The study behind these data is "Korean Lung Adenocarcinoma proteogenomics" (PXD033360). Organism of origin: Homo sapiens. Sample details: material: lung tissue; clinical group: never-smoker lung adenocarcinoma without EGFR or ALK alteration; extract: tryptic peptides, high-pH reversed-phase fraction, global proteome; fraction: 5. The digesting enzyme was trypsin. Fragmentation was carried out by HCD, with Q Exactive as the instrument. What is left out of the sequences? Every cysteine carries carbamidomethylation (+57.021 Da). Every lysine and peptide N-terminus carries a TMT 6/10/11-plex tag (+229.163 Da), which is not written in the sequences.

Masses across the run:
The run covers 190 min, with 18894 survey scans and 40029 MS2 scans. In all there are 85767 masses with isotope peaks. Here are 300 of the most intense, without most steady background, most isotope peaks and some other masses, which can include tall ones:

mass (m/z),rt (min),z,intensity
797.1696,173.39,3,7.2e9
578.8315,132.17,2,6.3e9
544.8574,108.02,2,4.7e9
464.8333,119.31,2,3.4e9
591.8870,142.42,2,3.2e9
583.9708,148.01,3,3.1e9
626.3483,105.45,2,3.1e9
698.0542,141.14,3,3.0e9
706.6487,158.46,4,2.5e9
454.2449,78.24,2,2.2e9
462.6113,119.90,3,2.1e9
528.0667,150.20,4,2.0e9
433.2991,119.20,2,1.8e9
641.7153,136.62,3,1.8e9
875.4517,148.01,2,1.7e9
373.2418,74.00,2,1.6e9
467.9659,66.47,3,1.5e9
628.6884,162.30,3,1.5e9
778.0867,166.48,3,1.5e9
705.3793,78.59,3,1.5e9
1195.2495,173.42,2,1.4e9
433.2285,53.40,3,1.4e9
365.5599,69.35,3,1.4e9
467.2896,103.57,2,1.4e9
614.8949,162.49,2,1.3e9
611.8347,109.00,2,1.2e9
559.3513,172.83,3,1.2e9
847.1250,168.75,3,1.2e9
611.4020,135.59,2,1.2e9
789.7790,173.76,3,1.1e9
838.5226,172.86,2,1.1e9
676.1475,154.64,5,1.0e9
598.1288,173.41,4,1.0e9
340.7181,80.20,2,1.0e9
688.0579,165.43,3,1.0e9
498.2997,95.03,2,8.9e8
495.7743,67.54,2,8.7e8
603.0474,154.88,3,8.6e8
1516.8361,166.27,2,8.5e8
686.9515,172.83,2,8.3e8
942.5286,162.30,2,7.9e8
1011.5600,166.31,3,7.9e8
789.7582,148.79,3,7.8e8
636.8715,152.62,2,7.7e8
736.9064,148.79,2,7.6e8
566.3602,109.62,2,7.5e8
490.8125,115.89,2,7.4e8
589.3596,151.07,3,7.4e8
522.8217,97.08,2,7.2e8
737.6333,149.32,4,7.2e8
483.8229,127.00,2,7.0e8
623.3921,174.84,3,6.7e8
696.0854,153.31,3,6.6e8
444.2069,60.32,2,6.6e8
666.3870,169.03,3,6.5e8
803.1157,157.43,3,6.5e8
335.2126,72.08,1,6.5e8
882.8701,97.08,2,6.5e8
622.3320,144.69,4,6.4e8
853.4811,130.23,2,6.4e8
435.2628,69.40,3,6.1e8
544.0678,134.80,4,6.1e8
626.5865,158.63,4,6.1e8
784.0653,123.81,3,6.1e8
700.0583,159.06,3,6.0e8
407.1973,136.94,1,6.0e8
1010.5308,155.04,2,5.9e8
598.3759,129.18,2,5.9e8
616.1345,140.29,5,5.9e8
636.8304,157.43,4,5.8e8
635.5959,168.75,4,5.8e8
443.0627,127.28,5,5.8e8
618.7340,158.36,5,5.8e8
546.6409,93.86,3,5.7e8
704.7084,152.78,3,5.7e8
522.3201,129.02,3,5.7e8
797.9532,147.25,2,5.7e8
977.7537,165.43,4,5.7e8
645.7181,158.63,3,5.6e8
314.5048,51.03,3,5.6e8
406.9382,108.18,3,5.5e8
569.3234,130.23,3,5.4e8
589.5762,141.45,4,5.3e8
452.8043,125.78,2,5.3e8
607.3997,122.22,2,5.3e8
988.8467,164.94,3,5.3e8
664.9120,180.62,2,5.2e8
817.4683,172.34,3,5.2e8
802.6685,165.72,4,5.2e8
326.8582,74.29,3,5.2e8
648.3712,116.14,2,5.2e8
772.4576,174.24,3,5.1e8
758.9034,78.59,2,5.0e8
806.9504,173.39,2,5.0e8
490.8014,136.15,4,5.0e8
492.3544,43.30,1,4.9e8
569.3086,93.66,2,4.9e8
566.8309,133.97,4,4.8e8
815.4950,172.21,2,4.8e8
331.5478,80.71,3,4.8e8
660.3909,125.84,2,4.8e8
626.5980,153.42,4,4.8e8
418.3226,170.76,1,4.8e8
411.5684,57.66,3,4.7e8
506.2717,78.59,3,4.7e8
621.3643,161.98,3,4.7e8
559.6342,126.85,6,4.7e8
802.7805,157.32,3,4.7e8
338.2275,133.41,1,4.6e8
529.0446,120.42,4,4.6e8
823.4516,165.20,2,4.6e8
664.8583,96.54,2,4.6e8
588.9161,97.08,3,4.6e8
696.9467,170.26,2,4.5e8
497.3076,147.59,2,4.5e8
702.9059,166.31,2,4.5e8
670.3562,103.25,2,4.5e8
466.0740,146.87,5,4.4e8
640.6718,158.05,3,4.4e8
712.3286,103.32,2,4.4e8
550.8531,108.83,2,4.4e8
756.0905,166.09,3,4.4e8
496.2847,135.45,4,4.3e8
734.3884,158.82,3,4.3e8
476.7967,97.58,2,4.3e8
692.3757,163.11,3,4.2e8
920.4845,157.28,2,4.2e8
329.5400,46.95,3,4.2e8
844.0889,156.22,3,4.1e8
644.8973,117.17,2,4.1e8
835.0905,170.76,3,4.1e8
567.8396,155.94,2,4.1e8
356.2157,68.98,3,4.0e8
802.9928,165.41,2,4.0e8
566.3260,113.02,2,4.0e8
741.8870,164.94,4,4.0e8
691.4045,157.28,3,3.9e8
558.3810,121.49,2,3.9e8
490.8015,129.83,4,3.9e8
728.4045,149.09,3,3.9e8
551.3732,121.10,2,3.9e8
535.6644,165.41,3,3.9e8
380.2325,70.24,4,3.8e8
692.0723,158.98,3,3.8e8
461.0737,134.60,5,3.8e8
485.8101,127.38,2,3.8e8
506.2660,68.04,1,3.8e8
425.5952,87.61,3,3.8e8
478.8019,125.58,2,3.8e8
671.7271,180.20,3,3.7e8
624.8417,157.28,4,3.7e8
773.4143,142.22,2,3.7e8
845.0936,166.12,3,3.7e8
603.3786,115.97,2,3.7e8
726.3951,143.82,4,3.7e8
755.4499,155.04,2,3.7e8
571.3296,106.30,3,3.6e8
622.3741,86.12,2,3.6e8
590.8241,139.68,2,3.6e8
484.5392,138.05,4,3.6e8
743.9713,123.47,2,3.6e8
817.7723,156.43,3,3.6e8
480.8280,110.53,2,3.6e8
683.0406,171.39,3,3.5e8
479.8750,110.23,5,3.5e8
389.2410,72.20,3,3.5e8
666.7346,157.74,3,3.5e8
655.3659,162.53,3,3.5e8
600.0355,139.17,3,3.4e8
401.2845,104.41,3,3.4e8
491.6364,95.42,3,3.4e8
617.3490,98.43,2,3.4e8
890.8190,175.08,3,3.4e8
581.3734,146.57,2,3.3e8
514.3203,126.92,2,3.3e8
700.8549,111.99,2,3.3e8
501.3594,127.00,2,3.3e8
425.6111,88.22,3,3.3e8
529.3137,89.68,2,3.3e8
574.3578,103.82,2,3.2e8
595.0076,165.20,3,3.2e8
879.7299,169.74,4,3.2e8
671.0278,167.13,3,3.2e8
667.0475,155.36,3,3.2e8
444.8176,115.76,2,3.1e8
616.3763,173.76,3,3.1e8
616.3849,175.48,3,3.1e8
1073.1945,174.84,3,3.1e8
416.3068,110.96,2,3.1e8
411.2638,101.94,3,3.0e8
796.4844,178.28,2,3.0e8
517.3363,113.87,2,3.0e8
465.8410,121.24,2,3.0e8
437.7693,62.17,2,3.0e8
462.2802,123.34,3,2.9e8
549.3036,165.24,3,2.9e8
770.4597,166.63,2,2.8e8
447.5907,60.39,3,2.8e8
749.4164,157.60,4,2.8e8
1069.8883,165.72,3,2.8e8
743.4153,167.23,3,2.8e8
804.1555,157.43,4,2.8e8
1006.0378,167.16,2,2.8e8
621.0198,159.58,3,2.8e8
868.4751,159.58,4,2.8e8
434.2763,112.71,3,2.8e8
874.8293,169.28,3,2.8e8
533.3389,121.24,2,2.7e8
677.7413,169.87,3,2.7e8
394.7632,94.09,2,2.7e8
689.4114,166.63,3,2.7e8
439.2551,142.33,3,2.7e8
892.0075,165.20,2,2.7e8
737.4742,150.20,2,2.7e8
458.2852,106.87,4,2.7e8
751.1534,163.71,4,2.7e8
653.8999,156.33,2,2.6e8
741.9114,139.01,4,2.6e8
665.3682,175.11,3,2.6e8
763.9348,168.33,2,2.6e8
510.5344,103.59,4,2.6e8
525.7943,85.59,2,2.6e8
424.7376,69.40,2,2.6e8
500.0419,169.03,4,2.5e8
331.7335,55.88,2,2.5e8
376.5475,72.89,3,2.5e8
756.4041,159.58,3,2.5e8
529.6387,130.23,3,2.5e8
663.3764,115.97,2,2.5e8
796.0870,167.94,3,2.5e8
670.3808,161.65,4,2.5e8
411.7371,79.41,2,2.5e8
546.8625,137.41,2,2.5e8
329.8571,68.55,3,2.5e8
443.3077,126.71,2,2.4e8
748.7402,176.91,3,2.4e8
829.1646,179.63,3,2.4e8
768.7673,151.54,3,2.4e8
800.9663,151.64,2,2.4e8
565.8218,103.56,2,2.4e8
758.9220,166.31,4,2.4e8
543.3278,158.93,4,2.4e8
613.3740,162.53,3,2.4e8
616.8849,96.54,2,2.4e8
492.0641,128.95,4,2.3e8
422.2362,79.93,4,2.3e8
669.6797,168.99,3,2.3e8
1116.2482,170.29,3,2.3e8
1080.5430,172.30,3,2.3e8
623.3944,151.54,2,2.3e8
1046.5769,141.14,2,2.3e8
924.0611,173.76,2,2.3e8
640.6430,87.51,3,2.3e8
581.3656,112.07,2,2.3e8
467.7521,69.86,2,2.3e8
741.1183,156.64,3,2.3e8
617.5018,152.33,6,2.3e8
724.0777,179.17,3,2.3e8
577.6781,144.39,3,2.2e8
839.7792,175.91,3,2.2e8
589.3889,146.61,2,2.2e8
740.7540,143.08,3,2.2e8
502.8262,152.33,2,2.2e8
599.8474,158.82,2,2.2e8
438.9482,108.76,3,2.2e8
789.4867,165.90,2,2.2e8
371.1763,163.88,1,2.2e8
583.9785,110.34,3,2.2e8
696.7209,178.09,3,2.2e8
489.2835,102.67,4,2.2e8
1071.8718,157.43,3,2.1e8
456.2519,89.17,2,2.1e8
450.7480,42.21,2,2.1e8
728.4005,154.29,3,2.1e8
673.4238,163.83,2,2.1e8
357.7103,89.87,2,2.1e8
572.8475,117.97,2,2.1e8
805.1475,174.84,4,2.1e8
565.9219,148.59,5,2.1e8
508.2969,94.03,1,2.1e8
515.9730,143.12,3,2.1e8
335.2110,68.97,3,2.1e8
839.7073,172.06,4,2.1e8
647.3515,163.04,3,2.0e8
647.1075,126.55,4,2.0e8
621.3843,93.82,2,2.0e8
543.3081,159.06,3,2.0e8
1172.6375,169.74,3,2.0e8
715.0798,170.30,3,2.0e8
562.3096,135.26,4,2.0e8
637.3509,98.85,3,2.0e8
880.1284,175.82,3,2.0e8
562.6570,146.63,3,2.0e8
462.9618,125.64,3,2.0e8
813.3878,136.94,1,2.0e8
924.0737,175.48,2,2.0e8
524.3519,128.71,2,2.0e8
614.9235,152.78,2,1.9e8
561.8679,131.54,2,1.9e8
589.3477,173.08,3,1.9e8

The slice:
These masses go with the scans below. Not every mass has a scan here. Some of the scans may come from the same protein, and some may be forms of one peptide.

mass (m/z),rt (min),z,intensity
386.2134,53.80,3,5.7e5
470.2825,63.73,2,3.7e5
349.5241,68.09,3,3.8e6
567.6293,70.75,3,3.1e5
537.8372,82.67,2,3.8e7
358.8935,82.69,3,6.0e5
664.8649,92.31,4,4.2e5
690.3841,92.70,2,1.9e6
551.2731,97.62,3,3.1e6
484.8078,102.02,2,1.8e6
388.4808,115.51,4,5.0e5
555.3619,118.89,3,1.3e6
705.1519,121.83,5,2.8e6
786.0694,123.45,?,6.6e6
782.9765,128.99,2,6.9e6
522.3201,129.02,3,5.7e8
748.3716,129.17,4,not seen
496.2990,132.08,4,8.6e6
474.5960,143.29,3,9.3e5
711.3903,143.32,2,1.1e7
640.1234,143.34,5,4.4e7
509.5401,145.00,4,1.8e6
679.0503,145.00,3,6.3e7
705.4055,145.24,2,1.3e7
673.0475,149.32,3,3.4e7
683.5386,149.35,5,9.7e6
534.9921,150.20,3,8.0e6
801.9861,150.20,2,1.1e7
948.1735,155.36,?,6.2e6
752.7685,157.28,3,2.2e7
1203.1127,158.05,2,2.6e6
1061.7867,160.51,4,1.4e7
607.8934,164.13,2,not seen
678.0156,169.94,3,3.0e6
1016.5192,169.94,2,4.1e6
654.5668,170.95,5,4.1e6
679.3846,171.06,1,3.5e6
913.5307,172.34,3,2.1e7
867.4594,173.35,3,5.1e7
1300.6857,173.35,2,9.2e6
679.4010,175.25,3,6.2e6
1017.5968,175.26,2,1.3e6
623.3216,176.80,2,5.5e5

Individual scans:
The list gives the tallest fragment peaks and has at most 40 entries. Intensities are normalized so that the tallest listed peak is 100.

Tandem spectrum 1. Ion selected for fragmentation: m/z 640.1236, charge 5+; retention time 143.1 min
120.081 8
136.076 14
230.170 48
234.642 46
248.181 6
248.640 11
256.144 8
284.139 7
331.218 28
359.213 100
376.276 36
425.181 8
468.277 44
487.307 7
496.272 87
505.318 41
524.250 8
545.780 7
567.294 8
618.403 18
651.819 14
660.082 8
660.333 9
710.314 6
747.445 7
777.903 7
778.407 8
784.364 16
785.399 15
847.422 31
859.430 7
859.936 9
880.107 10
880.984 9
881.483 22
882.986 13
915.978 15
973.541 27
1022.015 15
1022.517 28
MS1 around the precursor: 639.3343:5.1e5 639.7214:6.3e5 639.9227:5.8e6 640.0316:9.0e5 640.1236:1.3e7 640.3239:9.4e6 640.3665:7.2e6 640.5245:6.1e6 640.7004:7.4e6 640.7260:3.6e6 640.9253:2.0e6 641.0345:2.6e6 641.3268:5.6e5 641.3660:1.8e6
Rank 1: EHPWEVM(+15.99)PDLYFYRDPEEIEK
Match probability: 0.90
From: Small ribosomal subunit protein uS2B (RPSA2, A0A8I5KQE6) (or a close relative)
What each peak is: 120.081 F immonium, 136.076 Y immonium, 230.170 whole tag, 248.640 b2^2+, 256.144 int(PW-28), 284.139 int(PW), 331.218 a1, 359.213 b1, 376.276 y1, 468.277 a2, 487.307 y2-18, 496.272 b2, 505.318 y2, 618.403 y3, 747.445 y4, 777.903 y10^2+, 778.407 y10^2+ 13C, 859.430 y11^2+, 859.936 y11^2+ 13C, 915.978 y12^2+, 973.541 y6, 1022.015 y14^2+, 1022.517 y14^2+ 13C

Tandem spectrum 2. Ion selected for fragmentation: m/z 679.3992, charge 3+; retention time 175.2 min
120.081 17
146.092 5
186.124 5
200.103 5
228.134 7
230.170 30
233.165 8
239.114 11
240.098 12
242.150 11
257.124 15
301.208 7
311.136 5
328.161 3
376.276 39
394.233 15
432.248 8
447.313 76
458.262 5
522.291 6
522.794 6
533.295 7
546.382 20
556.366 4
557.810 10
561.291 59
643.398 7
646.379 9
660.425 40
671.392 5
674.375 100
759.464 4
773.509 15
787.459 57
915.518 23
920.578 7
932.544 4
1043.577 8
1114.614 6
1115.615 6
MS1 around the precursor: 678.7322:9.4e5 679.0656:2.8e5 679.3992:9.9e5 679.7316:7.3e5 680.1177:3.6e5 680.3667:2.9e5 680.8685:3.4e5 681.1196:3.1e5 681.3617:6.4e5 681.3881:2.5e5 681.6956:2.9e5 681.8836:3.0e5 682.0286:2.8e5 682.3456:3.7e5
Rank 1: AMEIIQQAFINVAK selected as M+2
Match probability: 0.99
From: Interferon-induced GTP-binding protein Mx2 (MX2, P20592)
What each peak is: 120.081 F immonium, 200.103 int(QA), 228.134 int(IN), 230.170 whole tag, 242.150 int(IQ), 257.124 int(QQ), 301.208 b1, 328.161 int(QQA), 376.276 y1, 432.248 b2, 447.313 y2, 533.295 a3, 546.382 y3, 561.291 b3, 643.398 y4-17, 646.379 a4, 660.425 y4, 674.375 b4, 759.464 a5, 773.509 y5, 787.459 b5, 915.518 b6, 920.578 y6, 1043.577 b7, 1114.614 b8, 1115.615 b8 13C

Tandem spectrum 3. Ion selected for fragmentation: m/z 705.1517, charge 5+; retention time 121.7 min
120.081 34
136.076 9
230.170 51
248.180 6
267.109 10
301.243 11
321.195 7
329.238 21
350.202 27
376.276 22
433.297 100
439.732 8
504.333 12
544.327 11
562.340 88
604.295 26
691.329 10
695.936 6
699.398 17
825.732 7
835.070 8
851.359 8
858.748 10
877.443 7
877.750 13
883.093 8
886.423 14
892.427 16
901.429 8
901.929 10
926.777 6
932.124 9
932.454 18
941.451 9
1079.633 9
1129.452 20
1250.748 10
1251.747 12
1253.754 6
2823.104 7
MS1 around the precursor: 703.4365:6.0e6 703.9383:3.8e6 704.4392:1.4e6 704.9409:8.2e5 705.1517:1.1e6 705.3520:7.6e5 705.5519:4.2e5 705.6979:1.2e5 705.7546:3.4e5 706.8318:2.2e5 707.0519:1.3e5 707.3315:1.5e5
Rank 1: VCDSCYDSIKDEDRTSLATFHEGK selected as M+1
Match probability: 0.99
From: WD repeat and FYVE domain-containing protein 1 (WDFY1, Q8IWB7)
What each peak is: 120.081 F immonium, 136.076 Y immonium, 230.170 whole tag, 267.109 int(HE), 301.243 a1, 329.238 b1, 350.202 y4^2+, 376.276 y1, 433.297 y2, 544.327 y3-18, 562.340 y3, 604.295 b3, 691.329 b4, 699.398 y4, 835.070 b17^3+, 851.359 b5, 858.748 b18^3+, 892.427 b19^3+, 901.429 b11^2+, 901.929 b11^2+ 13C, 941.451 b20^3+, 1129.452 b7

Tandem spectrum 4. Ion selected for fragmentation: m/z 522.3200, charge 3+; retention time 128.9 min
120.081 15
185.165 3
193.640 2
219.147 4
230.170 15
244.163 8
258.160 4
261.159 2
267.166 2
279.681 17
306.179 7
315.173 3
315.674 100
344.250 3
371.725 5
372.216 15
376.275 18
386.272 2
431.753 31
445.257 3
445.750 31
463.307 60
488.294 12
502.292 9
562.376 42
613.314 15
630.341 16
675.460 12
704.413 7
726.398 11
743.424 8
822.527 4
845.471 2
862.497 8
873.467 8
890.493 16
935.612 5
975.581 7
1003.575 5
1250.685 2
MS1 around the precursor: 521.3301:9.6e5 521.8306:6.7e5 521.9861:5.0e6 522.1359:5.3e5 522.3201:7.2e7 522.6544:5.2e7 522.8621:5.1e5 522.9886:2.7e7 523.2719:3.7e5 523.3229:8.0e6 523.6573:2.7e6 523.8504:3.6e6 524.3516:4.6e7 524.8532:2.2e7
Rank 1: REDLFIVSK
Match probability: 0.99
From: Aldo-keto reductase family 1 member B10 (AKR1B10, O60218) (or a close relative)
What each peak is: 120.081 F immonium, 193.640 b1^2+, 230.170 whole tag, 258.160 b2^2+, 261.159 int(LF), 315.674 b3^2+, 372.216 b4^2+, 376.275 y1, 386.272 b1, 445.750 b5^2+, 463.307 y2, 502.292 b6^2+, 562.376 y3, 613.314 b3-17, 630.341 b3, 675.460 y4, 726.398 b4-17, 743.424 b4, 822.527 y5, 862.497 a5, 873.467 b5-17, 890.493 b5, 935.612 y6, 975.581 a6, 1003.575 b6

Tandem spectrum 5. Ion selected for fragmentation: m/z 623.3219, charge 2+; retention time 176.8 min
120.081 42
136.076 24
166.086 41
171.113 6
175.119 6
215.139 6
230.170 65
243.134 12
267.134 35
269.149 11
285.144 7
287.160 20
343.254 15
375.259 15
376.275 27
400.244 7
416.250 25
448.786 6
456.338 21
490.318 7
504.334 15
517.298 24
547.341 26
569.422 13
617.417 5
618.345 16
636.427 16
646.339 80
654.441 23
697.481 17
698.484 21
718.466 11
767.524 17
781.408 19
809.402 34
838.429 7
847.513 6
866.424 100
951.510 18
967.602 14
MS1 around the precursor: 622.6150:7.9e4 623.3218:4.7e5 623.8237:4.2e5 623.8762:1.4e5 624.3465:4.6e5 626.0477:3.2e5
Rank 1: WTEYGLTF
Match probability: 0.99
From: Non-selective voltage-gated ion channel VDAC1 (VDAC1, P21796)
What each peak is: 120.081 F immonium, 136.076 Y immonium, 166.086 y1, 171.113 int(GL), 215.139 int(LT), 230.170 whole tag, 267.134 y2, 416.250 b1, 517.298 b2, 618.345 a3, 646.339 b3, 781.408 a4, 809.402 b4, 838.429 a5, 866.424 b5

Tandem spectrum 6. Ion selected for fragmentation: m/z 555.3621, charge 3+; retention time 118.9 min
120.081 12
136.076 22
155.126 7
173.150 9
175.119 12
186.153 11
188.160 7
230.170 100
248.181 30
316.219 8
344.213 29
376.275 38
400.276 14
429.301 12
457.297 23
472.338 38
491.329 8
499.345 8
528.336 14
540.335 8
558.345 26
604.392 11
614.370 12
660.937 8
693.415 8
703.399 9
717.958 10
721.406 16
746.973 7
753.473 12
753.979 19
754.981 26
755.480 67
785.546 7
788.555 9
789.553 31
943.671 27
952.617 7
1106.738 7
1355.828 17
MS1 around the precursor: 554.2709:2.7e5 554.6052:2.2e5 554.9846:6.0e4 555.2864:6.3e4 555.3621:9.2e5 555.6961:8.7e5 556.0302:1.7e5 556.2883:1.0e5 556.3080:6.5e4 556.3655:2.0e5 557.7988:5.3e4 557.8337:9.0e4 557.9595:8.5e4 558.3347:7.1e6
Rank 1: NLTYPLKK
Match probability: 0.99
From: Interferon-induced GTP-binding protein Mx2 (MX2, P20592)
What each peak is: 136.076 Y immonium, 230.170 whole tag, 316.219 a1, 344.213 b1, 376.275 y1, 429.301 a2, 457.297 b2, 472.338 y4^2+, 540.335 b3-18, 558.345 b3, 604.392 y6^2+, 660.937 y7^2+, 693.415 a4, 703.399 b4-18, 721.406 b4, 943.671 y4, 1106.738 y5

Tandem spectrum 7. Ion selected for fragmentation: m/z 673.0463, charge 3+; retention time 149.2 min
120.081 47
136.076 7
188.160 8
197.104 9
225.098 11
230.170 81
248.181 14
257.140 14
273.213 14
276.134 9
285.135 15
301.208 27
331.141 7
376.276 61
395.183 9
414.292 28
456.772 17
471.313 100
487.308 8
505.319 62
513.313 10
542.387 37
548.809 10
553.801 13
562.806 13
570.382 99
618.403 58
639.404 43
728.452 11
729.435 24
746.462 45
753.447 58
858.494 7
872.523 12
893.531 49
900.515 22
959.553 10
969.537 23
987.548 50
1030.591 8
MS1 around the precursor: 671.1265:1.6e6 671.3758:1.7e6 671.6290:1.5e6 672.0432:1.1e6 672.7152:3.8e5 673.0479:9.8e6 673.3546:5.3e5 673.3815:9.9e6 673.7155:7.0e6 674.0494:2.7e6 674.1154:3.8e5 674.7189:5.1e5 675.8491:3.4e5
Rank 1: ALGVS(-18.01)NFSHFQIEK
Match probability: 0.90
From: Aldo-keto reductase family 1 member B10 (AKR1B10, O60218)
What each peak is: 120.081 F immonium, 197.104 int(SH-28), 225.098 int(SH), 230.170 whole tag, 257.140 int(HF-28), 273.213 a1, 276.134 int(FQ), 285.135 int(HF), 301.208 b1, 331.141 int(S(-18.01)NF), 376.276 y1, 414.292 b2, 471.313 b3, 487.308 y2-18, 505.319 y2, 542.387 a4, 553.801 b9-18^2+, 562.806 b9^2+, 570.382 b4, 618.403 y3, 639.404 b5, 728.452 y4-18, 729.435 y4-17, 746.462 y4, 753.447 b6, 872.523 a7, 893.531 y5, 900.515 b7, 959.553 a8, 969.537 b8-18, 987.548 b8, 1030.591 y6

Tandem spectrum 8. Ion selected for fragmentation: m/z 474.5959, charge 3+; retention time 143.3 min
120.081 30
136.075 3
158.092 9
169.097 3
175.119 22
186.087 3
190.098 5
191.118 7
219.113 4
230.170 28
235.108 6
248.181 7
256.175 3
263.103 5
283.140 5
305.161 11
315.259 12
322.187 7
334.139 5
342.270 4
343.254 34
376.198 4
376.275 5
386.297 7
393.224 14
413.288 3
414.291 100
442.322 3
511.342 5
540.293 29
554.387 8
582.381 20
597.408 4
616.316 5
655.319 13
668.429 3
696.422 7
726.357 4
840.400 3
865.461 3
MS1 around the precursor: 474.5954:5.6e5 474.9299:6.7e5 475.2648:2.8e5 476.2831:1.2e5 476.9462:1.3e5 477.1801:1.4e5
Rank 1: IAPANADFAFR
Match probability: 0.99
From: Kallistatin (SERPINA4, P29622)
What each peak is: 120.081 F immonium, 158.092 y1-17, 169.097 int(AP), 175.119 y1, 186.087 int(AN), 191.118 int(FA-28), 219.113 int(FA), 230.170 whole tag, 235.108 int(DF-28), 263.103 int(DF), 283.140 int(PAN), 305.161 y2-17, 315.259 a1, 322.187 y2, 334.139 int(ADF), 343.254 b1, 376.198 y3-17, 386.297 a2, 393.224 y3, 414.291 b2, 511.342 b3, 540.293 y4, 554.387 a4, 582.381 b4, 655.319 y5, 668.429 a5, 696.422 b5, 726.357 y6, 840.400 y7, 865.461 b7-17

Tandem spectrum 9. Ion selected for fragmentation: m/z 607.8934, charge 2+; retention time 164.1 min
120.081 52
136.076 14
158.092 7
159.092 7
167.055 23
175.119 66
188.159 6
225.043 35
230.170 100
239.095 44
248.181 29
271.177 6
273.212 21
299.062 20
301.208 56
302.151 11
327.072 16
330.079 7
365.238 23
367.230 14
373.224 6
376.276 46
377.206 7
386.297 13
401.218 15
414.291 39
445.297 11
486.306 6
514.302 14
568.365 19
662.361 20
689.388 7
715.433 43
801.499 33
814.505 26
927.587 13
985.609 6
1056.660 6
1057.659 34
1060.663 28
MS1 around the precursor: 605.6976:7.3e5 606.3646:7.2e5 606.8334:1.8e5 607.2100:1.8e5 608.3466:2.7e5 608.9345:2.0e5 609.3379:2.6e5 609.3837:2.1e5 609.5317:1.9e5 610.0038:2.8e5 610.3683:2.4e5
Rank 1: ALPGFVLLR
Match probability: 0.99
From: Equilibrative nucleoside transporter 3 (SLC29A3, Q9BZD2)
What each peak is: 120.081 F immonium, 158.092 y1-17, 175.119 y1, 230.170 whole tag, 271.177 y2-17, 273.212 a1, 301.208 b1, 302.151 int(PGF), 386.297 a2, 401.218 int(PGFV), 414.291 b2, 514.302 int(PGFVL), 568.365 b4, 715.433 b5, 801.499 y7, 814.505 b6, 927.587 b7

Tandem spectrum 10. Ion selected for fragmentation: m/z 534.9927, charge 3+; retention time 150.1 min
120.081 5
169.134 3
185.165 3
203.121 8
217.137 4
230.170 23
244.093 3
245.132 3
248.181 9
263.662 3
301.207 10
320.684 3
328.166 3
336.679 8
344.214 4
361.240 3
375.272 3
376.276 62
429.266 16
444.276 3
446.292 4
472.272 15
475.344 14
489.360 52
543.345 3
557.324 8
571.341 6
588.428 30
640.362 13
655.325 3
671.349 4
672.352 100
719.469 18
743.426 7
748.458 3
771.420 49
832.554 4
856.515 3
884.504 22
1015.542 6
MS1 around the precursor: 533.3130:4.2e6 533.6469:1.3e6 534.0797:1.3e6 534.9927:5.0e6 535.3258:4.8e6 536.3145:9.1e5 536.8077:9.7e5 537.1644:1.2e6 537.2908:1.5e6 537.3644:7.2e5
Rank 1: AQQDVIMVLK
Match probability: 0.99
From: Lipopolysaccharide-responsive and beige-like anchor protein (LRBA, P50851)
What each peak is: 217.137 int(IM-28), 230.170 whole tag, 244.093 int(QD), 245.132 int(IM), 301.207 b1, 376.276 y1, 429.266 b2, 489.360 y2, 557.324 b3, 588.428 y3, 655.325 b4-17, 672.352 b4, 719.469 y4, 743.426 a5, 771.420 b5, 832.554 y5, 856.515 a6, 884.504 b6, 1015.542 b7

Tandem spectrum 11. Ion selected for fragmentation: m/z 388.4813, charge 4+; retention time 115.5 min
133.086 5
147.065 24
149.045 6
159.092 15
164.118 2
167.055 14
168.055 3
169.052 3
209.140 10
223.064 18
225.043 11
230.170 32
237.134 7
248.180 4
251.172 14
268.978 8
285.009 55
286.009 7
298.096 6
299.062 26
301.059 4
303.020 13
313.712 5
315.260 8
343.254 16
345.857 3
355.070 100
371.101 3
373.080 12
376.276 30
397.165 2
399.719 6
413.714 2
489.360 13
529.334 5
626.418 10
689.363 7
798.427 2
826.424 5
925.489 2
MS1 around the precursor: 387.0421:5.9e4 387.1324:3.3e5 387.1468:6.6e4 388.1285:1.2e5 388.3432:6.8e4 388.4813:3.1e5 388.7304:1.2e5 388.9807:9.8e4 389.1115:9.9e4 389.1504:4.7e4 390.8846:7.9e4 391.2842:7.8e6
Rank 1: LWCHVHLK
Match probability: 0.99
From: Tyrosine-protein kinase BAZ1B (BAZ1B, Q9UIG0)
What each peak is: 159.092 W immonium, 230.170 whole tag, 313.712 y3^2+, 315.260 a1, 343.254 b1, 376.276 y1, 397.165 int(CHV), 413.714 b4^2+, 489.360 y2, 529.334 b2, 626.418 y3, 689.363 b3, 798.427 a4, 826.424 b4, 925.489 b5

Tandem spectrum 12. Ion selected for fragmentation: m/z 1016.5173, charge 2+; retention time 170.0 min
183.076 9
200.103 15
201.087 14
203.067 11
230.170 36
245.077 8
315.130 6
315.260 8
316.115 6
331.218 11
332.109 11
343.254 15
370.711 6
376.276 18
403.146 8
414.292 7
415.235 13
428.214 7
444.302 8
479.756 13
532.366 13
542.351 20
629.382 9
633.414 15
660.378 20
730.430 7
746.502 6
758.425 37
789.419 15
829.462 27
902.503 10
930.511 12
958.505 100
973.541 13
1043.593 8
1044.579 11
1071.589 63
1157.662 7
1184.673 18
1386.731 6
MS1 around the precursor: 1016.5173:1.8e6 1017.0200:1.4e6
Rank 1: IAQSEAELISDEAQADL
Match probability: 0.99
From: Unconventional myosin-VI (MYO6, Q9UM54)
What each peak is: 183.076 int(EA-18), 200.103 int(AQ), 201.087 int(EA), 203.067 int(SD), 230.170 whole tag, 245.077 int(DE), 315.130 int(QAD), 315.260 a1, 316.115 int(DEA), 332.109 int(SDE), 343.254 b1, 403.146 int(SDEA), 414.292 b2, 428.214 y4-18, 542.351 b3, 629.382 b4, 730.430 a5, 758.425 b5, 829.462 b6, 930.511 a7, 958.505 b7, 1043.593 a8, 1071.589 b8, 1184.673 b9, 1386.731 b11

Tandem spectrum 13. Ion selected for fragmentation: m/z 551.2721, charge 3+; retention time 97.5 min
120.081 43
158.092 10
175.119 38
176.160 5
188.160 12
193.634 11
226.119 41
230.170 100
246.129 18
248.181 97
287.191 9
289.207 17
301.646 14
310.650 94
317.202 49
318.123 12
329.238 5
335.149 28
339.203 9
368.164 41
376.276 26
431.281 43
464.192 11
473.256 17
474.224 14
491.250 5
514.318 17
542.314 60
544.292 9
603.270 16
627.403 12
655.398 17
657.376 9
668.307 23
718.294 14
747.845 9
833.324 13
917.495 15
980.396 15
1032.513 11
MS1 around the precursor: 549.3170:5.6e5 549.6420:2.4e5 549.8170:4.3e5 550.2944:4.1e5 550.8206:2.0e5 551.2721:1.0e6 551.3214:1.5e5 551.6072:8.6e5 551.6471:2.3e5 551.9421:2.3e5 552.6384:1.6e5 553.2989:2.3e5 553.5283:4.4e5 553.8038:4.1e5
Rank 1: SPQIFDDERCR
Match probability: 0.99
From: Unconventional myosin-Id (MYO1D, O94832)
What each peak is: 120.081 F immonium, 158.092 y1-17, 175.119 y1, 226.119 int(PQ), 230.170 whole tag, 246.129 y3^2+, 289.207 a1, 301.646 y4-18^2+, 310.650 y4^2+, 317.202 b1, 318.123 y2-17, 335.149 y2, 339.203 int(PQI), 368.164 y5^2+, 474.224 y3-17, 491.250 y3, 514.318 a3, 542.314 b3, 603.270 y4-17, 627.403 a4, 655.398 b4, 668.307 y10^2+, 718.294 y5-17, 833.324 y6-17, 917.495 b6, 980.396 y7-17, 1032.513 b7

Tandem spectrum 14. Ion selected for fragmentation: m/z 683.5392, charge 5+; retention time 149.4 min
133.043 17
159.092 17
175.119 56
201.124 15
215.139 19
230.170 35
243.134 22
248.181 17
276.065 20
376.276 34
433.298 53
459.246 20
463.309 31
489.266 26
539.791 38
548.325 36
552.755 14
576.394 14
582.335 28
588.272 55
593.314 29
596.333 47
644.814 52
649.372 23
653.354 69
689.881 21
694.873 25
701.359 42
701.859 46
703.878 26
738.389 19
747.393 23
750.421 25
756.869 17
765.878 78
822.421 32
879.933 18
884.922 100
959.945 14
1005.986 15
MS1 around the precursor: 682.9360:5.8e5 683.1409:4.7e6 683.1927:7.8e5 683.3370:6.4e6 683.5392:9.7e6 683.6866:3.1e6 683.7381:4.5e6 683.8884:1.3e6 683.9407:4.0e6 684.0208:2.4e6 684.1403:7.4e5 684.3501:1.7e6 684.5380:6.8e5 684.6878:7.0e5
Rank 1: YAELRDTINTSCDIELLAACREEFHR selected as M+2
Match probability: 0.99
From: Unconventional myosin-VI (MYO6, Q9UM54)
What each peak is: 133.043 C(cam) immonium, 175.119 y1, 215.139 int(TI), 230.170 whole tag, 243.134 int(EL), 276.065 int(CD), 459.246 y3, 489.266 b6^2+, 539.791 b7^2+, 552.755 y8^2+, 588.272 y9^2+, 593.314 b3, 596.333 b8^2+, 644.814 y10^2+, 653.354 b9^2+, 694.873 b10-18^2+, 701.359 y11^2+, 701.859 y11^2+ 13C, 703.878 b10^2+, 738.389 b11-18^2+, 747.393 b11^2+, 756.869 y12-18^2+, 765.878 y12^2+, 822.421 y13^2+, 879.933 y14^2+, 884.922 b13^2+, 959.945 y15^2+, 1005.986 b15^2+

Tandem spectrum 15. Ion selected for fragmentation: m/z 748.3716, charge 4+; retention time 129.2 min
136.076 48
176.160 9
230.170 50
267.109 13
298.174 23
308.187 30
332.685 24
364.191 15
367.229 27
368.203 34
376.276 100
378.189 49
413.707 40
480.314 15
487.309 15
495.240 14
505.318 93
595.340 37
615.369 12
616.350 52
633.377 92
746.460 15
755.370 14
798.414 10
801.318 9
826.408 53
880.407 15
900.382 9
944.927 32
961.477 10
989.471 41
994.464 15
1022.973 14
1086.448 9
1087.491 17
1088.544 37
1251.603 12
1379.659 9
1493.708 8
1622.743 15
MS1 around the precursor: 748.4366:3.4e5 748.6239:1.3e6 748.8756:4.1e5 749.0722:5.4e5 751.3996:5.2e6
Rank 1: HIDCAYVYQNEHEVGEAIQEK
Match probability: 0.99
From: Aldo-keto reductase family 1 member B10 (AKR1B10, O60218)
What each peak is: 136.076 Y immonium, 230.170 whole tag, 267.109 int(EH), 298.174 b3^2+, 308.187 y3-18^2+, 367.229 b1, 376.276 y1, 378.189 b4^2+, 413.707 b5^2+, 480.314 b2, 487.309 y2-18, 495.240 b6^2+, 505.318 y2, 595.340 b3, 615.369 y3-18, 633.377 y3, 746.460 y4, 755.370 b4, 798.414 a5, 826.408 b5, 880.407 b12^2+, 944.927 b13^2+, 961.477 a6, 989.471 b6, 994.464 b14^2+, 1022.973 b15^2+, 1087.491 b16^2+, 1088.544 b7, 1251.603 b8, 1379.659 b9, 1493.708 b10, 1622.743 b11

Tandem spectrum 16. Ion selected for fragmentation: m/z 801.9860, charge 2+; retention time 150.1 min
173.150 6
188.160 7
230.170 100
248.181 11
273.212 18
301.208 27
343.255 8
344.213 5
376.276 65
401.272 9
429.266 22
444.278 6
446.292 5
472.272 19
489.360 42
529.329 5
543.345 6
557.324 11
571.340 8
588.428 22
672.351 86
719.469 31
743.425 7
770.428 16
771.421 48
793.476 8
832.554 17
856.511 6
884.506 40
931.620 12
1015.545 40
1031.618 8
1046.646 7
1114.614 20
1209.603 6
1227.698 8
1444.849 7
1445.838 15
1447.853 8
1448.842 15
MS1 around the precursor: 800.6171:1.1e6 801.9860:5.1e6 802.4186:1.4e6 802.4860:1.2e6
The same neutral mass as scan 10, at another charge and at about the same time. Shared peaks include scan 10's b5, b6, b7, y1, y2, y3, y4 and y5.
Rank 1: AQQDVIMVLK
Match probability: 0.99
From: Lipopolysaccharide-responsive and beige-like anchor protein (LRBA, P50851)
What each peak is: 230.170 whole tag, 273.212 a1, 301.208 b1, 376.276 y1, 401.272 a2, 429.266 b2, 489.360 y2, 529.329 a3, 557.324 b3, 588.428 y3, 672.351 b4, 719.469 y4, 743.425 a5, 771.421 b5, 793.476 precursor-17^2+, 832.554 y5, 856.511 a6, 884.506 b6, 931.620 y6, 1015.545 b7, 1046.646 y7, 1114.614 b8, 1227.698 b9

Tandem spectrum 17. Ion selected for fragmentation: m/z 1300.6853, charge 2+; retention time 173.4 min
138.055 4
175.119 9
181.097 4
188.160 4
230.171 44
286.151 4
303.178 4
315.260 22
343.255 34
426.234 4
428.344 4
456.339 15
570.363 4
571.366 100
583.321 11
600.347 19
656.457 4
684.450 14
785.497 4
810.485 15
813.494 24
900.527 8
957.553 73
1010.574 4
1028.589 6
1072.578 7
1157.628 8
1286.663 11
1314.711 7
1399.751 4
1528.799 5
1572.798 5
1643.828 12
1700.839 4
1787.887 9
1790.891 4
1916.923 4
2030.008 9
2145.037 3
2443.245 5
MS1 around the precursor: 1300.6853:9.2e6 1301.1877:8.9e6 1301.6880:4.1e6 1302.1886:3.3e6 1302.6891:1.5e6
Rank 1: LLDIESQEELEDFPLPTVQR
Match probability: 0.99
From: Epidermal growth factor receptor kinase substrate 8-like protein 2 (EPS8L2, Q9H6S3)
What each peak is: 175.119 y1, 230.171 whole tag, 286.151 y2-17, 303.178 y2, 315.260 a1, 343.255 b1, 426.234 int(PTVQ), 428.344 a2, 456.339 b2, 571.366 b3, 583.321 y5-17, 600.347 y5, 656.457 a4, 684.450 b4, 785.497 a5, 810.485 y7, 813.494 b5, 900.527 b6, 957.553 y8, 1010.574 b7-18, 1028.589 b7, 1072.578 y9, 1157.628 b8, 1286.663 b9, 1314.711 y11, 1399.751 b10, 1528.799 b11, 1572.798 y13, 1643.828 b12, 1700.839 y14, 1787.887 y15, 1790.891 b13, 1916.923 y16, 2030.008 y17, 2145.037 y18

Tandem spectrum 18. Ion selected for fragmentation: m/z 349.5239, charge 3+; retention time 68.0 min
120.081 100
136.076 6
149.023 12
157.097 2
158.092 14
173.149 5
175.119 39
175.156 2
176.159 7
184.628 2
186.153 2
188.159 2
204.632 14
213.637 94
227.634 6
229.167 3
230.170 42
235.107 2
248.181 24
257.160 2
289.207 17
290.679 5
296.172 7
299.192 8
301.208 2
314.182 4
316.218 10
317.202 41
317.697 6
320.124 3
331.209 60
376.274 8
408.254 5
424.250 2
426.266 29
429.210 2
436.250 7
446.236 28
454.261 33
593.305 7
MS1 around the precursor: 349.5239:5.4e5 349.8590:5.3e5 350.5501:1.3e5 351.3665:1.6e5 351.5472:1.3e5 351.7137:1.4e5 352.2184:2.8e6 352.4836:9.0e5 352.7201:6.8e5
Rank 1: SHFDGVR
Match probability: 0.99
From: Striatin-3 (STRN3, Q13033)
What each peak is: 120.081 F immonium, 157.097 int(GV), 158.092 y1-17, 175.119 y1, 227.634 b2^2+, 230.170 whole tag, 257.160 y2-17, 289.207 a1, 314.182 y3-17, 317.202 b1, 320.124 int(FDG), 331.209 y3, 426.266 a2, 429.210 y4-17, 436.250 b2-18, 446.236 y4, 454.261 b2, 593.305 y5

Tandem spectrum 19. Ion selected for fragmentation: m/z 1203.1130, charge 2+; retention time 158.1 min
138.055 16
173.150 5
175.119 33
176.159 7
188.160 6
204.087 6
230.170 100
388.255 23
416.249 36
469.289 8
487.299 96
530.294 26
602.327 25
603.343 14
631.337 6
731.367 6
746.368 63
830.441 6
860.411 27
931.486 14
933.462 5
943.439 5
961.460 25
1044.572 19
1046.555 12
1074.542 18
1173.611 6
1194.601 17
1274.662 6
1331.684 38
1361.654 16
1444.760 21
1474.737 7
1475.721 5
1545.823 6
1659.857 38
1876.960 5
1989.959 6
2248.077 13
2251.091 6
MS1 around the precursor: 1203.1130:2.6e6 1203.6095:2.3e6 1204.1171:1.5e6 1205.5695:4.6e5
Rank 1: WNTDNTLGTEITVEDQLAR
Match probability: 0.99
From: Non-selective voltage-gated ion channel VDAC1 (VDAC1, P21796)
What each peak is: 175.119 y1, 230.170 whole tag, 388.255 a1, 416.249 b1, 469.289 y4-18, 487.299 y4, 530.294 b2, 602.327 y5, 603.343 a3, 631.337 b3, 731.367 y6, 746.368 b4, 830.441 y7, 860.411 b5, 931.486 y8, 933.462 a6, 943.439 b6-18, 961.460 b6, 1044.572 y9, 1074.542 b7, 1173.611 y10, 1194.601 precursor-17^2+, 1274.662 y11, 1331.684 y12, 1361.654 b10, 1444.760 y13, 1474.737 b11, 1545.823 y14, 1659.857 y15, 1989.959 y18

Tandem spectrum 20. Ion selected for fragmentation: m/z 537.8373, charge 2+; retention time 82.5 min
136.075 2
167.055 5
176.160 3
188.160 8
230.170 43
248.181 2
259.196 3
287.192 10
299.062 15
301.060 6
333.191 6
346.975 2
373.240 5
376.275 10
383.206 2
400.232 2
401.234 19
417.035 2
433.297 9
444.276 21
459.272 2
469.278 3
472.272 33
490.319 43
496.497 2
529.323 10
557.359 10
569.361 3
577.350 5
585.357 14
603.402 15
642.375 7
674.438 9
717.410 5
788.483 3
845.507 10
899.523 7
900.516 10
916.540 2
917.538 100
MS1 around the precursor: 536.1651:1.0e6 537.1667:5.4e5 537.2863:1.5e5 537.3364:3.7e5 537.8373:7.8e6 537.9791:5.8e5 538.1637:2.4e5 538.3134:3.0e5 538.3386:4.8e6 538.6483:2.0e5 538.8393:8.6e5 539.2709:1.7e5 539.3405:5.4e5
Rank 1: GNAIGGK
Match probability: 0.99
From: Aldo-keto reductase family 1 member B10 (AKR1B10, O60218)
What each peak is: 230.170 whole tag, 259.196 a1, 287.192 b1, 373.240 a2, 376.275 y1, 401.234 b2, 433.297 y2, 444.276 a3, 472.272 b3, 490.319 y3, 529.323 precursor-17^2+, 557.359 a4, 585.357 b4, 603.402 y4, 642.375 b5, 674.438 y5, 788.483 y6

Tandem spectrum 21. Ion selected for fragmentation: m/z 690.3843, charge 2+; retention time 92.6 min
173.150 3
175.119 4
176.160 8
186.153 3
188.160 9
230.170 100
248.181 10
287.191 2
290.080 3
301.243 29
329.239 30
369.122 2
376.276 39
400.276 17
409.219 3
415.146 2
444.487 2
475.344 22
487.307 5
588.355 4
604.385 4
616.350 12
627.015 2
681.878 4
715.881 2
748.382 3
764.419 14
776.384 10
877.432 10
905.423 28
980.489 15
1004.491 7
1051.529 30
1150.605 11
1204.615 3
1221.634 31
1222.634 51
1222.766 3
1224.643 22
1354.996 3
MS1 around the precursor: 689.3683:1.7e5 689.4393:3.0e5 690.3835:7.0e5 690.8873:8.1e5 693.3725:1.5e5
Rank 1: VASECEVK
Match probability: 0.99
From: Thioredoxin (TXN, P10599)
What each peak is: 230.170 whole tag, 290.080 int(EC), 301.243 a1, 329.239 b1, 376.276 y1, 400.276 b2, 475.344 y2, 487.307 b3, 588.355 a4, 604.385 y3, 616.350 b4, 748.382 a5, 764.419 y4, 776.384 b5, 877.432 a6, 905.423 b6, 980.489 y6, 1004.491 b7, 1051.529 y7

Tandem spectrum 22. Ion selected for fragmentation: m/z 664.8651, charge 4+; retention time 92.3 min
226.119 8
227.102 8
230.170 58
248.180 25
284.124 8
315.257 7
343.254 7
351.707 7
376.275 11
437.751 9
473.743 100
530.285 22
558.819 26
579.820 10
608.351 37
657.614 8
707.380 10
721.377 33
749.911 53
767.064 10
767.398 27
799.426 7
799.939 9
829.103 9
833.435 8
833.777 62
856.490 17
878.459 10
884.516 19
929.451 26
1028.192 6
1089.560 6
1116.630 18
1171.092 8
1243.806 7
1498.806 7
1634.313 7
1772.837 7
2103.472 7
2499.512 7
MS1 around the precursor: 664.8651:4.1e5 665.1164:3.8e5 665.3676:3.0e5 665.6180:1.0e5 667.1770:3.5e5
Rank 1: SAASREDLVGPEVGASPQSGRK
Match probability: 0.90
From: Ras-specific guanine nucleotide-releasing factor RalGPS2 (RALGPS2, Q86X27)
What each peak is: 226.119 int(PQ), 227.102 int(PE), 230.170 whole tag, 284.124 int(GPE), 351.707 b5^2+, 376.275 y1, 473.743 b7^2+, 530.285 b8^2+, 558.819 y9^2+, 579.820 b9^2+, 608.351 y10^2+, 721.377 b12^2+, 749.911 y13^2+, 799.426 b14^2+, 878.459 b16^2+, 884.516 y6-17, 929.451 b7-17, 1116.630 y9, 1498.806 y13

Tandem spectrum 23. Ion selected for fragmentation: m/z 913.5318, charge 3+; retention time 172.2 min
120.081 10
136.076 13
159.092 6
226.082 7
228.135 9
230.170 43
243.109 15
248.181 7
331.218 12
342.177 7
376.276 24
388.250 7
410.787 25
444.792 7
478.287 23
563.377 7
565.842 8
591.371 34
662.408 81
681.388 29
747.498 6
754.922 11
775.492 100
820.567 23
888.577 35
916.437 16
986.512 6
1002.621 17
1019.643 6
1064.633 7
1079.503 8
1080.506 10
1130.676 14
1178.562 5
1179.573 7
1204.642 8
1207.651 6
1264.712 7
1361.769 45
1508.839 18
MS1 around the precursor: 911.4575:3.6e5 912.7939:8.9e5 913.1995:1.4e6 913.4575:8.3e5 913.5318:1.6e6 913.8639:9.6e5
Rank 1: TFLALINQVFPAEEDSKK selected as M+1
Match probability: 0.99
From: Unconventional myosin-VI (MYO6, Q9UM54)
What each peak is: 120.081 F immonium, 228.135 int(IN), 230.170 whole tag, 243.109 int(NQ), 331.218 b1, 342.177 int(NQV), 376.276 y1, 410.787 y3^2+, 478.287 b2, 563.377 a3, 591.371 b3, 662.408 b4, 681.388 y8^2+, 747.498 a5, 754.922 y9^2+, 775.492 b5, 820.567 y3, 888.577 b6, 1002.621 b7, 1064.633 y5, 1130.676 b8, 1264.712 y7, 1361.769 y8, 1508.839 y9

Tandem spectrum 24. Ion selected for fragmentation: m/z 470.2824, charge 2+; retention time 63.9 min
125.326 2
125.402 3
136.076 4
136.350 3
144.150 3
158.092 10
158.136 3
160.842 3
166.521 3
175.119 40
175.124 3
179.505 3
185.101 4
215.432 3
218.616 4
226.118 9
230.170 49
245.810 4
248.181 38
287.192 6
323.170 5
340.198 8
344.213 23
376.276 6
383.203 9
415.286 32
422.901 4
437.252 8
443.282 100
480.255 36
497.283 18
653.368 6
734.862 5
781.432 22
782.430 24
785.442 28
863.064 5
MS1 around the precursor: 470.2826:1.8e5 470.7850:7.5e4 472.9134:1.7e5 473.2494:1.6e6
Rank 1: unknown

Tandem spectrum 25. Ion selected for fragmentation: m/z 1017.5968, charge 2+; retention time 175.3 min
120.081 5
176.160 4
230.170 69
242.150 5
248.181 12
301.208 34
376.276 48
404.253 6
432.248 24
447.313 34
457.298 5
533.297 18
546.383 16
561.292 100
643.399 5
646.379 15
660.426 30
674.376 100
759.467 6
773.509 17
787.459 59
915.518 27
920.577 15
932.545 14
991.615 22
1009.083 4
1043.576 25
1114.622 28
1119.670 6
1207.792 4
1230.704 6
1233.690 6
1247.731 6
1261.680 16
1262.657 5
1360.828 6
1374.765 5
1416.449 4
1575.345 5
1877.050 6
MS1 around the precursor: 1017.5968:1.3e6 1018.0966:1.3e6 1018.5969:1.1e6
Rank 1: AMEIIQQAFINVAK
Match probability: 0.99
From: Interferon-induced GTP-binding protein Mx2 (MX2, P20592)
What each peak is: 120.081 F immonium, 230.170 whole tag, 242.150 int(IQ), 301.208 b1, 376.276 y1, 404.253 a2, 432.248 b2, 447.313 y2, 533.297 a3, 546.383 y3, 561.292 b3, 643.399 y4-17, 646.379 a4, 660.426 y4, 674.376 b4, 759.467 a5, 773.509 y5, 787.459 b5, 915.518 b6, 920.577 y6, 991.615 y7, 1009.083 precursor-17^2+, 1043.576 b7, 1114.622 b8, 1119.670 y8, 1230.704 y9-17, 1233.690 a9, 1247.731 y9, 1261.680 b9, 1360.828 y10, 1374.765 b10

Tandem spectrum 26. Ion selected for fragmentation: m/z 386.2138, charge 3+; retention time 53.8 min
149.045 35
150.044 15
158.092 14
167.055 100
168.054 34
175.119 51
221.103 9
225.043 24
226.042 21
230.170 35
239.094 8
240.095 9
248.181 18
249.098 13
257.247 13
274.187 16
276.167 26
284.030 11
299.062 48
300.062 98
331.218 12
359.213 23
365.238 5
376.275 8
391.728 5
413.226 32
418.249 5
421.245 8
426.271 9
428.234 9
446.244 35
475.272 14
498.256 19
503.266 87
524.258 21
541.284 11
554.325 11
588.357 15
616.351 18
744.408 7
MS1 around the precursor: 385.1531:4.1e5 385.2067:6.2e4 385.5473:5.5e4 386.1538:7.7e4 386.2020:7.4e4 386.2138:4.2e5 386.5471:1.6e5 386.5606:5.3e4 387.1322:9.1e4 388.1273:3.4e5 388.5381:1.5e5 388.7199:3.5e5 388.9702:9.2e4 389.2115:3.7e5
Rank 1: ESGLQHTR
Match probability: 0.99
From: Plakophilin-2 (PKP2, Q99959)
What each peak is: 158.092 y1-17, 175.119 y1, 230.170 whole tag, 276.167 y2, 331.218 a1, 359.213 b1, 413.226 y3, 418.249 a2, 428.234 b2-18, 446.244 b2, 475.272 a3, 503.266 b3, 524.258 y4-17, 541.284 y4, 588.357 a4, 616.351 b4, 744.408 b5

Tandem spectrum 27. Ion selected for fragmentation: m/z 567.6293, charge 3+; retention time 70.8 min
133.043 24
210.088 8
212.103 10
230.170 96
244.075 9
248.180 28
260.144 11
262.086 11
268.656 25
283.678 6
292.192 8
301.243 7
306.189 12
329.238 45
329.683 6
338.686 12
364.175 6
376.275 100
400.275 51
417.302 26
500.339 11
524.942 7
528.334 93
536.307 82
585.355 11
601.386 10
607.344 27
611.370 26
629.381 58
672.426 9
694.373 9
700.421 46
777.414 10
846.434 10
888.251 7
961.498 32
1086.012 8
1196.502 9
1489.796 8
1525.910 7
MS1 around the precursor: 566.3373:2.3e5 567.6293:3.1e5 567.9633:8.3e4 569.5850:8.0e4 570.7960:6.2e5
Rank 1: VAQTACM(+15.99)SACK
Match probability: 0.90
From: Exocyst complex component 6B (EXOC6B, Q9Y2D4)
What each peak is: 133.043 C(cam) immonium, 230.170 whole tag, 260.144 y2-17^2+, 268.656 y2^2+, 301.243 a1, 329.238 b1, 338.686 y4-18^2+, 376.275 y1, 400.275 b2, 500.339 a3, 528.334 b3, 536.307 y2, 601.386 a4, 607.344 y3, 611.370 b4-18, 629.381 b4, 672.426 a5, 694.373 y4, 700.421 b5, 777.414 y5-64

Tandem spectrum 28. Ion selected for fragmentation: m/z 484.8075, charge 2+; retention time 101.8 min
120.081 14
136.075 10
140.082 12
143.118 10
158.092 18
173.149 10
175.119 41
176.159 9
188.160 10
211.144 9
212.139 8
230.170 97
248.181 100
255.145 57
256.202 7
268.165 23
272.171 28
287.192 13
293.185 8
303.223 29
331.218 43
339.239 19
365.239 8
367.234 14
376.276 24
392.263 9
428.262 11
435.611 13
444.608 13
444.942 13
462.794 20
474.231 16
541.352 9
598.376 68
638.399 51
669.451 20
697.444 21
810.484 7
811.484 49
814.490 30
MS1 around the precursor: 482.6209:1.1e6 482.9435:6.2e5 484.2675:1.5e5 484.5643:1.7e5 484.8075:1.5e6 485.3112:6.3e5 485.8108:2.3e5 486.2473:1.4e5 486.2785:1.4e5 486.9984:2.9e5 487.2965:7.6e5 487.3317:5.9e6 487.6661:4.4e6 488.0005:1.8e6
Rank 1: TPLGVPR
Match probability: 0.99
From: Transient receptor potential cation channel subfamily M member 4 (TRPM4, Q8TD43)
What each peak is: 158.092 y1-17, 175.119 y1, 230.170 whole tag, 255.145 y2-17, 268.165 int(PLG), 272.171 y2, 303.223 a1, 331.218 b1, 367.234 int(PLGV), 541.352 b3, 598.376 b4, 638.399 y6, 669.451 a5, 697.444 b5

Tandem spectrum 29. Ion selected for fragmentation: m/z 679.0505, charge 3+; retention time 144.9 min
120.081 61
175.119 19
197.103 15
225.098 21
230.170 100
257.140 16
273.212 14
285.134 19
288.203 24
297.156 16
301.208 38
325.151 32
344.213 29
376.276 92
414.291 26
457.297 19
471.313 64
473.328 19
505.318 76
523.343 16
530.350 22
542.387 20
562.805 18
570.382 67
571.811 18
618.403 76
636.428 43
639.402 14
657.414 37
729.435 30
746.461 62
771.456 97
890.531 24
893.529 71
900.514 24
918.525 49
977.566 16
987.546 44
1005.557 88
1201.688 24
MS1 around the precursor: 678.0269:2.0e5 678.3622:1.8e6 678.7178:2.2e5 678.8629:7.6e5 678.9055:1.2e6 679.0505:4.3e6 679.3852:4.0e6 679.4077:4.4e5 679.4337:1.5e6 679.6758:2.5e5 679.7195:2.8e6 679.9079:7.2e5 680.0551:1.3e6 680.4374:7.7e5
Relative to scan 7, the neutral mass is about 18.01 Da heavier. The peaks in common include that scan's b2, b3, b4, y1, y2, y3, y4 and y5. Moved by the same mass, divided by the ion's charge: that scan's b5 to 657.414, b6 to 771.456, b7 to 918.525, b8 to 1005.557, b9^2+ to 571.811.
Rank 1: ALGVSNFSHFQIEK
Match probability: 0.99
From: Aldo-keto reductase family 1 member B10 (AKR1B10, O60218)
What each peak is: 120.081 F immonium, 197.103 int(SH-28), 225.098 int(SH), 230.170 whole tag, 257.140 int(HF-28), 273.212 a1, 285.134 int(HF), 301.208 b1, 376.276 y1, 414.291 b2, 471.313 b3, 505.318 y2, 542.387 a4, 562.805 b9-18^2+, 570.382 b4, 571.811 b9^2+, 618.403 y3, 639.402 b5-18, 657.414 b5, 729.435 y4-17, 746.461 y4, 771.456 b6, 890.531 a7, 893.529 y5, 900.514 b7-18, 918.525 b7, 977.566 a8, 987.546 b8-18, 1005.557 b8

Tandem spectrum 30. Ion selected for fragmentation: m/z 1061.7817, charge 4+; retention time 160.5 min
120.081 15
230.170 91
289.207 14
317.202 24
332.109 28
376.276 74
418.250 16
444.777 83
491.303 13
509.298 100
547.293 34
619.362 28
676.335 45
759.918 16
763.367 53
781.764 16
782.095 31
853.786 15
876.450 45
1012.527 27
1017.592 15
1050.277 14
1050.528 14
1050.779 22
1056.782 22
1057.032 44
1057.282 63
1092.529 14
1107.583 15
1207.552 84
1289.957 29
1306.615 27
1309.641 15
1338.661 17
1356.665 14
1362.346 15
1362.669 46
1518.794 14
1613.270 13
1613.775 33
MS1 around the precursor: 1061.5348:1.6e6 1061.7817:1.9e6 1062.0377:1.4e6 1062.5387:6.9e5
Rank 1: STEESLSEDVFTESELSPIREELVSSDELRQDK selected as M+2
Match probability: 0.99
From: Oxidation resistance protein 1 (OXR1, Q8N573)
What each peak is: 120.081 F immonium, 230.170 whole tag, 289.207 a1, 317.202 b1, 332.109 int(SED), 376.276 y1, 418.250 b2, 444.777 y5^2+, 491.303 y2, 509.298 y6^2+, 547.293 b3, 619.362 y3, 676.335 b4, 759.918 y11^2+, 763.367 b5, 781.764 y18^3+, 782.095 y18^3+ 13C, 853.786 y20^3+, 876.450 b6, 1012.527 y24^3+, 1017.592 y6, 1056.782 precursor-18^4+, 1057.032 precursor-17^4+, 1057.282 precursor-17^4+ 13C, 1092.529 b8, 1207.552 b9, 1306.615 b10, 1613.270 b27^2+, 1613.775 b27^2+ 13C

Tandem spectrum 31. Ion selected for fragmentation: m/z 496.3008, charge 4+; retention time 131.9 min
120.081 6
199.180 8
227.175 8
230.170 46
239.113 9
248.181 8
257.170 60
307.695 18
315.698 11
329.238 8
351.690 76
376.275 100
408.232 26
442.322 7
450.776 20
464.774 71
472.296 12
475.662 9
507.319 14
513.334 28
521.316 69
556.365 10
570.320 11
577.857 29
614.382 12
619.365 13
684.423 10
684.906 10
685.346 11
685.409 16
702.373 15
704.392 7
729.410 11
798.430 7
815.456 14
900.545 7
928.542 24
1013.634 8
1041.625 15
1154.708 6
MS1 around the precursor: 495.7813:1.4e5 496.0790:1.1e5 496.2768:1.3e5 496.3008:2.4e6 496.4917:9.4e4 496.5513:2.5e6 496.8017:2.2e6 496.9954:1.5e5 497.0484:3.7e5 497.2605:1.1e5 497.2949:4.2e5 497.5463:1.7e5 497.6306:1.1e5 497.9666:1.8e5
Rank 1: RNSDLLLLVDTHK
Match probability: 0.99
From: Protein GOLM2 (GOLM2, Q6P4E1)
What each peak is: 199.180 int(LL-28), 227.175 int(LL), 230.170 whole tag, 239.113 int(TH), 257.170 y2^2+, 307.695 y3^2+, 351.690 b4^2+, 376.275 y1, 408.232 b5^2+, 464.774 b6^2+, 513.334 y2, 521.316 b7^2+, 570.320 b3-17, 577.857 b8^2+, 614.382 y3, 684.906 b10^2+, 685.346 b4-17, 685.409 b10^2+ 13C, 702.373 b4, 729.410 y4, 798.430 b5-17, 815.456 b5, 900.545 a6, 928.542 b6, 1013.634 a7, 1041.625 b7, 1154.708 b8

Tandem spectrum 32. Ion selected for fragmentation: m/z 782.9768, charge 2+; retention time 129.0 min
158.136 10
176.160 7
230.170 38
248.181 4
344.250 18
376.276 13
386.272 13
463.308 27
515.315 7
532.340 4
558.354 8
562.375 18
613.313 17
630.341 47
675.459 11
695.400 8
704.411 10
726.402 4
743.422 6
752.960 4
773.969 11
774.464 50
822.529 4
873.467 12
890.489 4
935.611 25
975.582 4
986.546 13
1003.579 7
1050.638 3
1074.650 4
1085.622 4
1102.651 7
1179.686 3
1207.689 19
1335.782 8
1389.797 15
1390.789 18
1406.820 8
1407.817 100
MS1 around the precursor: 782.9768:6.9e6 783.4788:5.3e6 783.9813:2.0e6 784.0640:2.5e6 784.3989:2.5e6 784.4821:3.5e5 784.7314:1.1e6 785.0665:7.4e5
The same neutral mass as scan 4, in a different charge state and at about the same time. Recurring here: scan 4's b5, b6, y1, y2, y3, y4, y5 and y6.
Rank 1: REDLFIVSK
Match probability: 0.99
From: Aldo-keto reductase family 1 member B10 (AKR1B10, O60218) (or a close relative)
What each peak is: 230.170 whole tag, 376.276 y1, 386.272 b1, 463.308 y2, 515.315 b2, 562.375 y3, 613.313 b3-17, 630.341 b3, 675.459 y4, 726.402 b4-17, 743.422 b4, 773.969 precursor-18^2+, 774.464 precursor-17^2+, 822.529 y5, 873.467 b5-17, 890.489 b5, 935.611 y6, 975.582 a6, 986.546 b6-17, 1003.579 b6, 1050.638 y7, 1074.650 a7, 1085.622 b7-17, 1102.651 b7, 1179.686 y8

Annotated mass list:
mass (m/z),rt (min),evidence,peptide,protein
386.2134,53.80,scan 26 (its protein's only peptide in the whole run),ESGLQHTR,PKP2 (rests on one peptide)
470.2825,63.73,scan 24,no label,-
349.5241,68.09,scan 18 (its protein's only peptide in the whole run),SHFDGVR,STRN3 (rests on one peptide)
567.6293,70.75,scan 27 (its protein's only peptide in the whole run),VAQTACM(+15.99)SACK,EXOC6B (rests on one peptide)
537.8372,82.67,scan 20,GNAIGGK,AKR1B10
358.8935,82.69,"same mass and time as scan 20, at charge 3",GNAIGGK,AKR1B10
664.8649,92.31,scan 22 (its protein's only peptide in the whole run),SAASREDLVGPEVGASPQSGRK,RALGPS2 (rests on one peptide)
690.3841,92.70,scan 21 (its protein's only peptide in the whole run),VASECEVK,TXN (rests on one peptide)
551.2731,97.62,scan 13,SPQIFDDERCR,MYO1D
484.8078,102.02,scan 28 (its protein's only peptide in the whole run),TPLGVPR,TRPM4 (rests on one peptide)
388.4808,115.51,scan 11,LWCHVHLK,BAZ1B
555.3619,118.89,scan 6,NLTYPLKK,MX2
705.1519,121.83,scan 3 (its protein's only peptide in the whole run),VCDSCYDSIKDEDRTSLATFHEGK selected as M+1,WDFY1 (rests on one peptide)
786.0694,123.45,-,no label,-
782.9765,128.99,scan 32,REDLFIVSK,AKR1B10 (or a close relative)
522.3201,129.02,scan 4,REDLFIVSK,AKR1B10 (or a close relative)
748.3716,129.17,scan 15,HIDCAYVYQNEHEVGEAIQEK,AKR1B10
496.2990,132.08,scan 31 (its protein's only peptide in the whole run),RNSDLLLLVDTHK,GOLM2 (rests on one peptide)
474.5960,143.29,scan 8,IAPANADFAFR,SERPINA4
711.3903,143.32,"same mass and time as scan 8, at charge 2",IAPANADFAFR,SERPINA4
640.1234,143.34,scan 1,EHPWEVM(+15.99)PDLYFYRDPEEIEK,RPSA2 (or a close relative)
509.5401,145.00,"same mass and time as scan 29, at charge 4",ALGVSNFSHFQIEK,AKR1B10
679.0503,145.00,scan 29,ALGVSNFSHFQIEK,AKR1B10
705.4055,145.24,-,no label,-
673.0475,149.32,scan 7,ALGVS(-18.01)NFSHFQIEK,AKR1B10
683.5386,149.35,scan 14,YAELRDTINTSCDIELLAACREEFHR selected as M+2,MYO6
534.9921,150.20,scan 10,AQQDVIMVLK,LRBA
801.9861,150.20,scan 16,AQQDVIMVLK,LRBA
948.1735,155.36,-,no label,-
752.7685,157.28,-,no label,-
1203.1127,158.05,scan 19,WNTDNTLGTEITVEDQLAR,VDAC1
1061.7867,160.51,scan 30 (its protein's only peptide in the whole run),STEESLSEDVFTESELSPIREELVSSDELRQDK selected as M+2,OXR1 (rests on one peptide)
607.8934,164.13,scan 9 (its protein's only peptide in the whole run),ALPGFVLLR,SLC29A3 (rests on one peptide)
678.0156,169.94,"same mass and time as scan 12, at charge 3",IAQSEAELISDEAQADL,MYO6
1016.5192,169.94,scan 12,IAQSEAELISDEAQADL,MYO6
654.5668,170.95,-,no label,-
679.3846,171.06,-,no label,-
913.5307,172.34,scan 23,TFLALINQVFPAEEDSKK selected as M+1,MYO6
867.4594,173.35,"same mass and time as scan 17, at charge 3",LLDIESQEELEDFPLPTVQR,EPS8L2
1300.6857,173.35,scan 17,LLDIESQEELEDFPLPTVQR,EPS8L2
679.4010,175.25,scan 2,AMEIIQQAFINVAK selected as M+2,MX2
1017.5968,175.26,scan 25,AMEIIQQAFINVAK,MX2
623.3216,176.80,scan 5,WTEYGLTF,VDAC1

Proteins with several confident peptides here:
- Scans 2, 6 and 25: 2 peptides of Interferon-induced GTP-binding protein Mx2 (MX2, P20592). These scans cover residues 313-320 and 523-536 of its 715 residues.
- Scans 4, 7, 15, 20, 29 and 32: 4 peptides of Aldo-keto reductase family 1 member B10 (AKR1B10, O60218). These scans cover residues 42-62, 70-78, 129-135 and 156-169 of its 316 residues. 1 of the peptides could also come from a close relative.
- Scans 5 and 19: 2 peptides of Non-selective voltage-gated ion channel VDAC1 (VDAC1, P21796). These scans cover residues 64-71 and 75-93 of its 283 residues.
- Scans 12, 14 and 23: 3 peptides of Unconventional myosin-VI (MYO6, Q9UM54). These scans cover residues 40-57, 1016-1032 and 1091-1116 of its 1294 residues.